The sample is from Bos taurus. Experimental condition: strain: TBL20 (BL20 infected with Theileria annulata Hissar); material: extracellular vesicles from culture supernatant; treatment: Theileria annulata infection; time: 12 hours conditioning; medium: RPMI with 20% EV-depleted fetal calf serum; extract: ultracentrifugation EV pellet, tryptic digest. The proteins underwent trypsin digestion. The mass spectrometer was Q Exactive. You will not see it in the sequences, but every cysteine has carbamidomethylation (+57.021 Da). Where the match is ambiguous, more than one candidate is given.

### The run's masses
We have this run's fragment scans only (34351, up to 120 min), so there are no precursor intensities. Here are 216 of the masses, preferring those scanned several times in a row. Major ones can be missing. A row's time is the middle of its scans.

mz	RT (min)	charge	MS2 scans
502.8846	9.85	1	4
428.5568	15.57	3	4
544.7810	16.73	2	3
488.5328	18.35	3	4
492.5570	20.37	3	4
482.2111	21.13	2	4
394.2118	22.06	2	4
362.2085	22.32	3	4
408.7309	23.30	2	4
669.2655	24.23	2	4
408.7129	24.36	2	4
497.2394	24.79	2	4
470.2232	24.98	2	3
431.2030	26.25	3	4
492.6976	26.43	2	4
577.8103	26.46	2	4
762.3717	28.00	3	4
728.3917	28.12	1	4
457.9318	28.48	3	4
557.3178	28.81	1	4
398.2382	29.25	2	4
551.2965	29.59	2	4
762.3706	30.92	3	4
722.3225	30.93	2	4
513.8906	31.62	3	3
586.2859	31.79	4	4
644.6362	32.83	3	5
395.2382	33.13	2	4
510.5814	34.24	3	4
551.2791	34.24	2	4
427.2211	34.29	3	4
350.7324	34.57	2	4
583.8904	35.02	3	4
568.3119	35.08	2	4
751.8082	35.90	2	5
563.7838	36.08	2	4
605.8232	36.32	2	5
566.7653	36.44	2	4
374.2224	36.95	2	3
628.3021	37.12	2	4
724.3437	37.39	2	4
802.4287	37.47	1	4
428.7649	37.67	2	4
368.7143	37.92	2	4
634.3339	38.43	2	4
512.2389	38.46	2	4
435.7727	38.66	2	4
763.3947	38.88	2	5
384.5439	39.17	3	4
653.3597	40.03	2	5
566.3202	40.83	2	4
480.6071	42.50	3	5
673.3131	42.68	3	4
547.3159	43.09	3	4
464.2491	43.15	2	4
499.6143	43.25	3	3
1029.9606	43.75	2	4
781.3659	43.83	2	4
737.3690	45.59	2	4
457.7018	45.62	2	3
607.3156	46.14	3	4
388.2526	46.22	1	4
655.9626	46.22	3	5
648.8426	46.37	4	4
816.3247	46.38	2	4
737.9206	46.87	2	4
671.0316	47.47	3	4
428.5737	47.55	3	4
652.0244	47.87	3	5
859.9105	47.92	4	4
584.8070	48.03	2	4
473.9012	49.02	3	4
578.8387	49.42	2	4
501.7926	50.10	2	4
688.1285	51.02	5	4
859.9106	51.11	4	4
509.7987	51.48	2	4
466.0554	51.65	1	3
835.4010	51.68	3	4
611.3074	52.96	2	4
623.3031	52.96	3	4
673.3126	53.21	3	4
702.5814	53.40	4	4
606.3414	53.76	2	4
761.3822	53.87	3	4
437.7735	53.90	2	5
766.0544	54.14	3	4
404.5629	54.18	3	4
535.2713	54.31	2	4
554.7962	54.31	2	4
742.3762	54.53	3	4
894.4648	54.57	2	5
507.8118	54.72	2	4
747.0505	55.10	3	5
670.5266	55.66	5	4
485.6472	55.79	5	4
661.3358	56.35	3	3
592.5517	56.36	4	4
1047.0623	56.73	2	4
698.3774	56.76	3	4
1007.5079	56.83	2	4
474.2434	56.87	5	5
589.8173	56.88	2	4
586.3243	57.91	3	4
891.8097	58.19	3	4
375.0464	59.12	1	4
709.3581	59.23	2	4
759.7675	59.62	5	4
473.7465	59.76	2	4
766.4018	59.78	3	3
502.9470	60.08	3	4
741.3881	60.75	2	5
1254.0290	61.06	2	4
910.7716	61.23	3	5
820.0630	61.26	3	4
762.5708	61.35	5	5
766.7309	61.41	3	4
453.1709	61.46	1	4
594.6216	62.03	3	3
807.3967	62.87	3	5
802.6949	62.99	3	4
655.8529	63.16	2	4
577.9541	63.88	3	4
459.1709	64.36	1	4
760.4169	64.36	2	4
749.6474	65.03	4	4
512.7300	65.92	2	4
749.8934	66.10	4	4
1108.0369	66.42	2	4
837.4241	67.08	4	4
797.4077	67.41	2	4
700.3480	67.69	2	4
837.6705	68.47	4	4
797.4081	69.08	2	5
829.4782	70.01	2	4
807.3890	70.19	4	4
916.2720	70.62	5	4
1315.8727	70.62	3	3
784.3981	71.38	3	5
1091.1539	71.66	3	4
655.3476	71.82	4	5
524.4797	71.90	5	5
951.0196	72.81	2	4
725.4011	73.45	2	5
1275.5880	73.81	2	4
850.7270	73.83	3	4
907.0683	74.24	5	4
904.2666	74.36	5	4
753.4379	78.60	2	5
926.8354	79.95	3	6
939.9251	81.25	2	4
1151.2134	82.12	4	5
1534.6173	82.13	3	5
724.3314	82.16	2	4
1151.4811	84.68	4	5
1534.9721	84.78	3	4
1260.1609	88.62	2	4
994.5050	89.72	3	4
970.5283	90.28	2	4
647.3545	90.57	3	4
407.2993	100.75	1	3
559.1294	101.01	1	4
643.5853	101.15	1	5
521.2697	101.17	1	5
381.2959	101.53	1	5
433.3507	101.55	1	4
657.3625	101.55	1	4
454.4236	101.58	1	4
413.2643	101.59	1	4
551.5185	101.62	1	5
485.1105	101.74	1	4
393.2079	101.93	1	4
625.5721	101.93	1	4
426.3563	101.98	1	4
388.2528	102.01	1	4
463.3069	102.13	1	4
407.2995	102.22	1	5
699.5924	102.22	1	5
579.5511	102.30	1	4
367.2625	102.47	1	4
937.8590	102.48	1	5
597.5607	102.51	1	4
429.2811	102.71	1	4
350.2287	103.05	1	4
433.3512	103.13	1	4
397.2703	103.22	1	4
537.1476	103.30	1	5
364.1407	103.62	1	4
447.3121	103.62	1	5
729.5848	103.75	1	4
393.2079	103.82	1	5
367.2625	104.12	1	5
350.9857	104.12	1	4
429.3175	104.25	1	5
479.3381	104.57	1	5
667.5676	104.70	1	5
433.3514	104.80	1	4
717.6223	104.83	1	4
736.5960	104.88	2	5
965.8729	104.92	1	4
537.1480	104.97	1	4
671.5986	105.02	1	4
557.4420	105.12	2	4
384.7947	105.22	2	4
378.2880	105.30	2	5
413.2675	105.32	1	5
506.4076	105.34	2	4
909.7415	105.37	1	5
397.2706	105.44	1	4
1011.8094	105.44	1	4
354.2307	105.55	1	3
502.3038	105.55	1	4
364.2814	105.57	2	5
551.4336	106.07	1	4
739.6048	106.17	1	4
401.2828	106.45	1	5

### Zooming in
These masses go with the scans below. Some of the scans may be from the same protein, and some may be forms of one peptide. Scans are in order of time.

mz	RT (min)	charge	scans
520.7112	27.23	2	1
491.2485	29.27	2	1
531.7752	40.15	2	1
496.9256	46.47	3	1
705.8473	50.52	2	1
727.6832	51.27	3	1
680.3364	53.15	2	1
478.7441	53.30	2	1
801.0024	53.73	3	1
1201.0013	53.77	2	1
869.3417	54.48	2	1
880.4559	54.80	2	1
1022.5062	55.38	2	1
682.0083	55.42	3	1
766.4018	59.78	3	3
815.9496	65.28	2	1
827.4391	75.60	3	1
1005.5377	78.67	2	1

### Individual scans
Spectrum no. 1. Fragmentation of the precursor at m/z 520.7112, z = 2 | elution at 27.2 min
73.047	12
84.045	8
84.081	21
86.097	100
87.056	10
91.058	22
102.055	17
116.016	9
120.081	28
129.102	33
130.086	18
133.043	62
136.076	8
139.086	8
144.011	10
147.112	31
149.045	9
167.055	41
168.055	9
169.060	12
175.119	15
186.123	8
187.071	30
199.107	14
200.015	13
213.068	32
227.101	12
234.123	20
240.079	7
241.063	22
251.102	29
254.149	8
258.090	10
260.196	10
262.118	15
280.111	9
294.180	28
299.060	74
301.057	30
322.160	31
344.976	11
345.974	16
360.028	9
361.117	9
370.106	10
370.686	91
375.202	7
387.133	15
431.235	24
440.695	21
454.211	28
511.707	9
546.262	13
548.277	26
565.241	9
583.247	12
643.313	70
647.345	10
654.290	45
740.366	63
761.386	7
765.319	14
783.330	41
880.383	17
Putative peptide: CPEAECFK
Estimated confidence: 99%
Protein: Integrin alpha-5 (ITGA5, Q27977)
Ion assignments:
147.112 y1
294.180 y2
454.211 y3
583.247 y4
654.290 y5
783.330 y6
880.383 y7
440.695 y7²⁺
258.090 b2
387.133 b3
129.102 y1-H2O
130.086 y1-NH3
565.241 y4-H2O
765.319 y6-H2O
240.079 b2-H2O
133.043 a1
511.707 prec-H2O²⁺
361.117 int(AEC)
84.045 imm. E-H2O
84.081 imm. K-NH3
102.055 imm. E
120.081 imm. F

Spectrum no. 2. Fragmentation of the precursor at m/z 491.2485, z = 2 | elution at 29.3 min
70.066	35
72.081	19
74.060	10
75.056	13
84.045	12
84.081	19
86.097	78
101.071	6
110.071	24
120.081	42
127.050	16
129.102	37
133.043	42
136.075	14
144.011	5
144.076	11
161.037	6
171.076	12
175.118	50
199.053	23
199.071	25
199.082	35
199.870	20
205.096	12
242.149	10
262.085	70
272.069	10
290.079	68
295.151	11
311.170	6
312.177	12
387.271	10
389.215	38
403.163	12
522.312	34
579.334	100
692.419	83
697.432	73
Putative peptide: CELGPLHR
Estimated confidence: 99%
Protein: Integrin alpha-5 (ITGA5, Q27977)
Ion assignments:
175.118 y1
312.177 y2
522.312 y4
579.334 y5
692.419 y6
290.079 b2
403.163 b3
295.151 y2-NH3
272.069 b2-H2O
133.043 a1
262.085 a2
70.066 imm. P
84.045 imm. E-H2O
86.097 imm. L/I
110.071 imm. H

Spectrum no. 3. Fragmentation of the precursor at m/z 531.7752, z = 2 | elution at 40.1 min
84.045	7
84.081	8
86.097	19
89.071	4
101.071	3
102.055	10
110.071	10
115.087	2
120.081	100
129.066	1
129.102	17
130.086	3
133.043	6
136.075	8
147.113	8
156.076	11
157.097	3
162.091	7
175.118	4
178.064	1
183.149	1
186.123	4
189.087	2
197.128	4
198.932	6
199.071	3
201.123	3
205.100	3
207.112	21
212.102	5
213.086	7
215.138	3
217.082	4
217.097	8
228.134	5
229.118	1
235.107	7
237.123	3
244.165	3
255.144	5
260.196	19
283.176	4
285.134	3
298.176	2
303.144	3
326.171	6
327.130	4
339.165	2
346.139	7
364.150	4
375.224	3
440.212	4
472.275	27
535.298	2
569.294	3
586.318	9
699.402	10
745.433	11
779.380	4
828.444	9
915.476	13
Putative peptide: FSEINPDIK
Estimated confidence: 99%
Protein: Adhesion G protein-coupled receptor E5 (ADGRE5, Q8SQA4)
Ion assignments:
147.113 y1
260.196 y2
375.224 y3
472.275 y4
586.318 y5
699.402 y6
828.444 y7
915.476 y8
235.107 b2
364.150 b3
129.102 y1-H2O
130.086 y1-NH3
569.294 y5-NH3
217.097 b2-H2O
346.139 b3-H2O
207.112 a2
189.087 int(SE-CO)
199.071 int(SE-H2O)
201.123 int(DI-CO)
212.102 int(NP)
213.086 int(PD)
217.082 int(SE)
228.134 int(IN)
229.118 int(DI)
326.171 int(PDI)
327.130 int(NPD)
440.212 int(INPD)
84.045 imm. E-H2O
84.081 imm. K-NH3
86.097 imm. L/I
102.055 imm. E
120.081 imm. F

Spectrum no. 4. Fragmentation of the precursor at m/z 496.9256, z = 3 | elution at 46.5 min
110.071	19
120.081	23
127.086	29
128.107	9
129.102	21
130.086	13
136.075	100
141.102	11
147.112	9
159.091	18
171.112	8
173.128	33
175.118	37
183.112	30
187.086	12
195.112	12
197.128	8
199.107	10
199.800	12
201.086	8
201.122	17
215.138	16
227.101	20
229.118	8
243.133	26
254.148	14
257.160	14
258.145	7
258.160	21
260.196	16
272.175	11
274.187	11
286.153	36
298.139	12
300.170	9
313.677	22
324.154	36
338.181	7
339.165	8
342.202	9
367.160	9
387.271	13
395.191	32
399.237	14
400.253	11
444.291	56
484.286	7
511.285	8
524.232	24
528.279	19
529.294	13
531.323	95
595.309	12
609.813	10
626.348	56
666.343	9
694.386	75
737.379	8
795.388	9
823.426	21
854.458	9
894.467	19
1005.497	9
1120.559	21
Putative peptide: VTAPPEAEYSGLVR
Estimated confidence: 99%
Protein: Integrin alpha-5 (ITGA5, Q27977)
Ion assignments:
175.118 y1
274.187 y2
387.271 y3
444.291 y4
531.323 y5
694.386 y6
823.426 y7
894.467 y8
1120.559 y10
201.122 b2
595.309 b6
666.343 b7
795.388 b8
257.160 y2-NH3
1005.497 y9-H2O
183.112 b2-H2O
254.148 b3-H2O
173.128 a2
171.112 int(GL)
195.112 int(PP)
199.107 int(PE-CO)
201.086 int(EA)
227.101 int(PE)
258.145 int(SGL)
298.139 int(PEA)
324.154 int(PPE)
395.191 int(APPE)
524.232 int(PPEAE)
136.075 imm. Y

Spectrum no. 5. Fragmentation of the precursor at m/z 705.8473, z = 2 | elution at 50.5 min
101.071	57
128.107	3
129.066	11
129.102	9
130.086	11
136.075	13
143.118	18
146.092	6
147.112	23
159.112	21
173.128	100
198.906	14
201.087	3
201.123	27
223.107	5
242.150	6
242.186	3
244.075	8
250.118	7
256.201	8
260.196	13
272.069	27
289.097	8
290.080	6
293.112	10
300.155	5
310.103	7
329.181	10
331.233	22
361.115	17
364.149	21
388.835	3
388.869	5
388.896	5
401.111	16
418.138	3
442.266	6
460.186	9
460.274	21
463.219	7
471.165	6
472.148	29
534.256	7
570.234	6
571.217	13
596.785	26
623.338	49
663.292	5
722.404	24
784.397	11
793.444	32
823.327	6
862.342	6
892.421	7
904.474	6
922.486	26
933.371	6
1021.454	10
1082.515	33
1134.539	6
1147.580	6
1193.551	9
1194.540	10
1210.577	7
Putative peptide: SLQCEAVYEALK
Estimated confidence: 99%
Protein: Integrin alpha-5 (ITGA5, Q27977)
Ion assignments:
147.112 y1
260.196 y2
331.233 y3
460.274 y4
623.338 y5
722.404 y6
793.444 y7
922.486 y8
1082.515 y9
1210.577 y10
201.123 b2
329.181 b3
129.102 y1-H2O
130.086 y1-NH3
242.186 y2-H2O
442.266 y4-H2O
904.474 y8-H2O
1193.551 y10-NH3
596.785 y10-H2O²⁺
173.128 a2
201.087 int(EA)
242.150 int(LQ)
272.069 int(CE-H2O)
289.097 int(QC)
290.080 int(CE)
293.112 int(YE)
300.155 int(EAV)
361.115 int(CEA)
364.149 int(YEA)
418.138 int(QCE)
460.186 int(CEAV)
463.219 int(EAVY)
101.071 imm. Q
136.075 imm. Y

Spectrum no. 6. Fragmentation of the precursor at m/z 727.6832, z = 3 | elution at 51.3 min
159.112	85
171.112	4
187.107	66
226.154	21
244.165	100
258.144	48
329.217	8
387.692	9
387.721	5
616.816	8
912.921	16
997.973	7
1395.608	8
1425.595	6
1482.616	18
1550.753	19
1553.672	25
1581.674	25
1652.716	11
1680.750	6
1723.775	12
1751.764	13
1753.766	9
Putative peptide: SVAVGEFSGDDREDFVAGVPK
Estimated confidence: 90%
Protein: Integrin alpha-5 (ITGA5, Q27977)
Ion assignments:
244.165 y2
616.816 y11²⁺
912.921 y17²⁺
997.973 y19²⁺
187.107 b2
258.144 b3
226.154 y2-H2O
159.112 a2
171.112 int(VA)

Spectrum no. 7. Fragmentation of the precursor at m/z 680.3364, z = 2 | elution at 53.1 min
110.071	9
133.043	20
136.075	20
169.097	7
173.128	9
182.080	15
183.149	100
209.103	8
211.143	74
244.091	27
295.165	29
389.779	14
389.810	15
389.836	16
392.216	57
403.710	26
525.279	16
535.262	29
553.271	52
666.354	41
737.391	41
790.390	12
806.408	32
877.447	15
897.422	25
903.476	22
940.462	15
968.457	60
Putative peptide: AHGSSILACAPLY
Estimated confidence: 99%
Protein: Integrin alpha-5 (ITGA5, Q27977)
Ion assignments:
182.080 y1
295.165 y2
392.216 y3
209.103 b2
553.271 b6
666.354 b7
737.391 b8
897.422 b9
968.457 b10
535.262 b6-H2O
525.279 a6
940.462 a10
169.097 int(AP)
183.149 int(PL-CO)
211.143 int(PL)
110.071 imm. H
133.043 imm. C(cam)
136.075 imm. Y

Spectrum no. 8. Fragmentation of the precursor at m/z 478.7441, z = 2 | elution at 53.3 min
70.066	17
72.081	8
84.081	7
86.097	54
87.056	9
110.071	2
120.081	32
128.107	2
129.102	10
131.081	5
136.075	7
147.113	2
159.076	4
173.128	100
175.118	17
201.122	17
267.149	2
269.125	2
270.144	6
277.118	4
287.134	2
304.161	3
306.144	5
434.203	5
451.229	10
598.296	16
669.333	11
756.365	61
Putative peptide: SLSAFFER
Estimated confidence: 99%
Protein: Adhesion G protein-coupled receptor E5 (ADGRE5, Q8SQA4)
Ion assignments:
175.118 y1
304.161 y2
451.229 y3
598.296 y4
669.333 y5
756.365 y6
201.122 b2
287.134 y2-NH3
434.203 y3-NH3
270.144 b3-H2O
173.128 a2
131.081 int(SA-CO)
159.076 int(SA)
277.118 int(FE)
306.144 int(SAF)
86.097 imm. L/I
120.081 imm. F

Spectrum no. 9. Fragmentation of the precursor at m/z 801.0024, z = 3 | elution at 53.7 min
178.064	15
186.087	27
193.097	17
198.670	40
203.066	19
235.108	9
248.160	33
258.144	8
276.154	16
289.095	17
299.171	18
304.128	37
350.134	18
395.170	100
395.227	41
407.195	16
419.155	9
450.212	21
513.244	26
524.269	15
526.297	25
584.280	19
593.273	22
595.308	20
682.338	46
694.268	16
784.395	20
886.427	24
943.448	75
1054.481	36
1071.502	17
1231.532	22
Putative peptide: SDFSQEAGQGYCQGGFSAEFTK
Estimated confidence: 99%
Protein: Integrin alpha-5 (ITGA5, Q27977)
Ion assignments:
248.160 y2
395.227 y3
524.269 y4
595.308 y5
682.338 y6
886.427 y8
943.448 y9
1071.502 y10
1231.532 y11
203.066 b2
350.134 b3
694.268 b6
1054.481 y10-NH3
419.155 b4-H2O
186.087 int(GQ)
235.108 int(FS)
289.095 int(CQ)

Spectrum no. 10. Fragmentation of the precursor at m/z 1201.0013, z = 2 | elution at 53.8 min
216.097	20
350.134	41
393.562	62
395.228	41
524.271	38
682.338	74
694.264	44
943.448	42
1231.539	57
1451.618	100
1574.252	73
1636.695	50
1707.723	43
The same neutral mass as scan 9, at another charge and at about the same time. The peaks in common include scan 9's b3, b6, y3, y4, y6, y9 and y11.
Putative peptide: SDFSQEAGQGYCQGGFSAEFTK
Estimated confidence: 90%
Protein: Integrin alpha-5 (ITGA5, Q27977)
Ion assignments:
395.228 y3
524.271 y4
682.338 y6
943.448 y9
1231.539 y11
1451.618 y13
1636.695 y15
1707.723 y16
350.134 b3
694.264 b6
216.097 int(SQ)

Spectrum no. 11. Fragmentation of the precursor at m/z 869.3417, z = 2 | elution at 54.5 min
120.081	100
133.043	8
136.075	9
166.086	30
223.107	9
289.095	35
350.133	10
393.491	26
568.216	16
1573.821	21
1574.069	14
Relative to scan 9, the neutral mass is about 663.32 Da lighter. Recurring here: scan 9's b3. Shifted by that mass: scan 9's y8 to 223.107 (y2 here), y11 to 568.216 (y5 here).
Putative peptide: SDFSQEAGQGYCQGGF
Estimated confidence: 90%
Protein: Integrin alpha-5 (ITGA5, Q27977)
Ion assignments:
166.086 y1
223.107 y2
568.216 y5
350.133 b3
289.095 int(CQ)
120.081 imm. F
133.043 imm. C(cam)
136.075 imm. Y

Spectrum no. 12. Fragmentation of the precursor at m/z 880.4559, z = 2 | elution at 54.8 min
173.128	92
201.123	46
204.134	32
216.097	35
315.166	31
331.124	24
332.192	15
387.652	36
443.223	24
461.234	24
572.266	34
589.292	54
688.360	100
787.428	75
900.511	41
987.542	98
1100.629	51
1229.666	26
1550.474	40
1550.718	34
Putative peptide: SLDNTELSLVVQEQGK
Estimated confidence: 99%
Protein: Adhesion G protein-coupled receptor E5 (ADGRE5, Q8SQA4)
Ion assignments:
204.134 y2
332.192 y3
461.234 y4
589.292 y5
688.360 y6
787.428 y7
900.511 y8
987.542 y9
1100.629 y10
1229.666 y11
201.123 b2
315.166 y3-NH3
443.223 y4-H2O
572.266 y5-NH3
173.128 a2
216.097 int(NT)
331.124 int(DNT)

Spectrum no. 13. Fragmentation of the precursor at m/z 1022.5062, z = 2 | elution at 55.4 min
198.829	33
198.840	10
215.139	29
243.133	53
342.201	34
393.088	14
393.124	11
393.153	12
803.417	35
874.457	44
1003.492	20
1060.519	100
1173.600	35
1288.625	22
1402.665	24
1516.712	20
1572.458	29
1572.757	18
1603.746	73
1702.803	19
Putative peptide: ELVVSNNDIGEAGVQALCR
Estimated confidence: 99%
Protein: Ribonuclease inhibitor (RNH1, A0AAA9SSX1)
Ion assignments:
803.417 y7
874.457 y8
1003.492 y9
1060.519 y10
1173.600 y11
1288.625 y12
1402.665 y13
1516.712 y14
1603.746 y15
1702.803 y16
243.133 b2
342.201 b3
215.139 a2

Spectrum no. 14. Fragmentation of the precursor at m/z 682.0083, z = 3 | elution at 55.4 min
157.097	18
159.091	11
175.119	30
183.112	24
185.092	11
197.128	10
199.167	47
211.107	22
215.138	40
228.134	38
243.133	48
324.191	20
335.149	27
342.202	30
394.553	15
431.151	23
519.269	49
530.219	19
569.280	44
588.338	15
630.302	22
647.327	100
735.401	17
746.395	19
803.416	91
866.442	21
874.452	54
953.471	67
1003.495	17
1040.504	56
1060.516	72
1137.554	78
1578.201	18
The same neutral mass as scan 13, in a different charge state and at about the same time. Shared peaks include that scan's b2, b3, y7, y8, y9 and y10.
Putative peptide: ELVVSNNDIGEAGVQALCR
Estimated confidence: 99%
Protein: Ribonuclease inhibitor (RNH1, A0AAA9SSX1)
Ion assignments:
175.119 y1
335.149 y2
519.269 y4
647.327 y5
746.395 y6
803.416 y7
874.452 y8
1003.495 y9
1060.516 y10
243.133 b2
342.202 b3
630.302 y5-NH3
324.191 b3-H2O
215.138 a2
157.097 int(GV)
228.134 int(VQ)
431.151 int(SNND)

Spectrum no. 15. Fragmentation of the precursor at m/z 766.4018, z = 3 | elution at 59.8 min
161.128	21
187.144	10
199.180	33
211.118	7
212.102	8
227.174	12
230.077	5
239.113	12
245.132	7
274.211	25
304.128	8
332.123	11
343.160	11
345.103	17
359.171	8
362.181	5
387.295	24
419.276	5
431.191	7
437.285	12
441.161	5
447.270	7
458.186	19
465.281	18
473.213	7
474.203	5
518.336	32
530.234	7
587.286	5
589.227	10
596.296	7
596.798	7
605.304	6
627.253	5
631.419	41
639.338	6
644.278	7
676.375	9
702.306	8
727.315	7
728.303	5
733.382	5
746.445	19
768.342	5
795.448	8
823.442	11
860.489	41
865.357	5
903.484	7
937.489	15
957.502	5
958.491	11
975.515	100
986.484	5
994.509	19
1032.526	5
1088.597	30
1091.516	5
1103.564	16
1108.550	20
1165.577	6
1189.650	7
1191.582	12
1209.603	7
Putative peptide: no peptide assigned

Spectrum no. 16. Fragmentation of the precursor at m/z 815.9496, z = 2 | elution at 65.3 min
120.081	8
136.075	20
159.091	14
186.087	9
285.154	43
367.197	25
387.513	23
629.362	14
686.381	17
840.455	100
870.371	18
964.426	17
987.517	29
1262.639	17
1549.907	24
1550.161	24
Putative peptide: QGVVFIFPGGPGGLASK
Estimated confidence: 90%
Protein: Integrin alpha-5 (ITGA5, Q27977)
Ion assignments:
629.362 y7
686.381 y8
840.455 y10
987.517 y11
186.087 b2
285.154 b3
367.197 b4-NH3
120.081 imm. F

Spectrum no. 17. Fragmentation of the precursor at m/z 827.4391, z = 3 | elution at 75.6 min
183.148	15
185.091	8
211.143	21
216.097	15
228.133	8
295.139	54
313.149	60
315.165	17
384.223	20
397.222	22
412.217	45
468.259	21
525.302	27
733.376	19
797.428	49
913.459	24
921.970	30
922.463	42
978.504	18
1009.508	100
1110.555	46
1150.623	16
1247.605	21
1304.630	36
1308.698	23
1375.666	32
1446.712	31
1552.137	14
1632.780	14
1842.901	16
Putative peptide: PSQVLLPLWAAGHTPDFFGSALR
Estimated confidence: 99%
Protein: Integrin alpha-5 (ITGA5, Q27977)
Ion assignments:
797.428 y7
1009.508 y9
1110.555 y10
1247.605 y11
1304.630 y12
1375.666 y13
1446.712 y14
1632.780 y15
1842.901 y17
921.970 y17²⁺
978.504 y18²⁺
185.091 b2
313.149 b3
412.217 b4
525.302 b5
913.459 y17-NH3²⁺
295.139 b3-H2O
384.223 a4
183.148 int(LP-CO)
211.143 int(LP)
216.097 int(SQ)
228.133 int(QV)
315.165 int(SQV)
397.222 int(PLW)
468.259 int(PLWA)

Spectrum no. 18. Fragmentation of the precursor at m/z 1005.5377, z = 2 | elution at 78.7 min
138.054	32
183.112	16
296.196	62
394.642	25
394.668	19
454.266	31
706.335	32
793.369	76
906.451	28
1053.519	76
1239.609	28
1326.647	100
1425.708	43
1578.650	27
Putative peptide: VTLLSAVSSVFLSNTNTEK
Estimated confidence: 90%
Protein: Adhesion G protein-coupled receptor E5 (ADGRE5, Q8SQA4)
Ion assignments:
706.335 y6
793.369 y7
906.451 y8
1053.519 y9
1239.609 y11
1326.647 y12
1425.708 y13
183.112 b2-H2O
296.196 b3-H2O

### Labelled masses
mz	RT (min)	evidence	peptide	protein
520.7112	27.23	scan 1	CPEAECFK	ITGA5
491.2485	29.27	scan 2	CELGPLHR	ITGA5
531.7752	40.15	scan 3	FSEINPDIK	ADGRE5
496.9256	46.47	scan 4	VTAPPEAEYSGLVR	ITGA5
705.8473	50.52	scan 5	SLQCEAVYEALK	ITGA5
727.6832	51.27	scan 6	SVAVGEFSGDDREDFVAGVPK	ITGA5
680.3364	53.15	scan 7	AHGSSILACAPLY	ITGA5
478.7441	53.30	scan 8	SLSAFFER	ADGRE5
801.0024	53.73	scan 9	SDFSQEAGQGYCQGGFSAEFTK	ITGA5
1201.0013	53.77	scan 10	SDFSQEAGQGYCQGGFSAEFTK	ITGA5
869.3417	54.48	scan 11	SDFSQEAGQGYCQGGF	ITGA5
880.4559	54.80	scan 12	SLDNTELSLVVQEQGK	ADGRE5
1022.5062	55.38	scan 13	ELVVSNNDIGEAGVQALCR	RNH1
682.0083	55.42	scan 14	ELVVSNNDIGEAGVQALCR	RNH1
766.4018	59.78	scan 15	unlabelled	-
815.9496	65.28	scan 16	QGVVFIFPGGPGGLASK	ITGA5
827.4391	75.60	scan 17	PSQVLLPLWAAGHTPDFFGSALR	ITGA5
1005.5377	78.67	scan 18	VTLLSAVSSVFLSNTNTEK	ADGRE5

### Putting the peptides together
- Scans 1, 2, 4, 5, 6, 7, 9, 10, 11, 16 and 17: 10 peptides of Integrin alpha-5 (ITGA5, Q27977). These scans cover residues 261-273, 307-328, 388-408, 535-574, 808-821, 1026-1033, 1036-1043 and 1069-1080 of its 1164 residues.
- Scans 3, 8, 12 and 18: 4 peptides of Adhesion G protein-coupled receptor E5 (ADGRE5, Q8SQA4). These scans cover residues 188-195, 268-283, 350-368 and 620-628 of its 734 residues.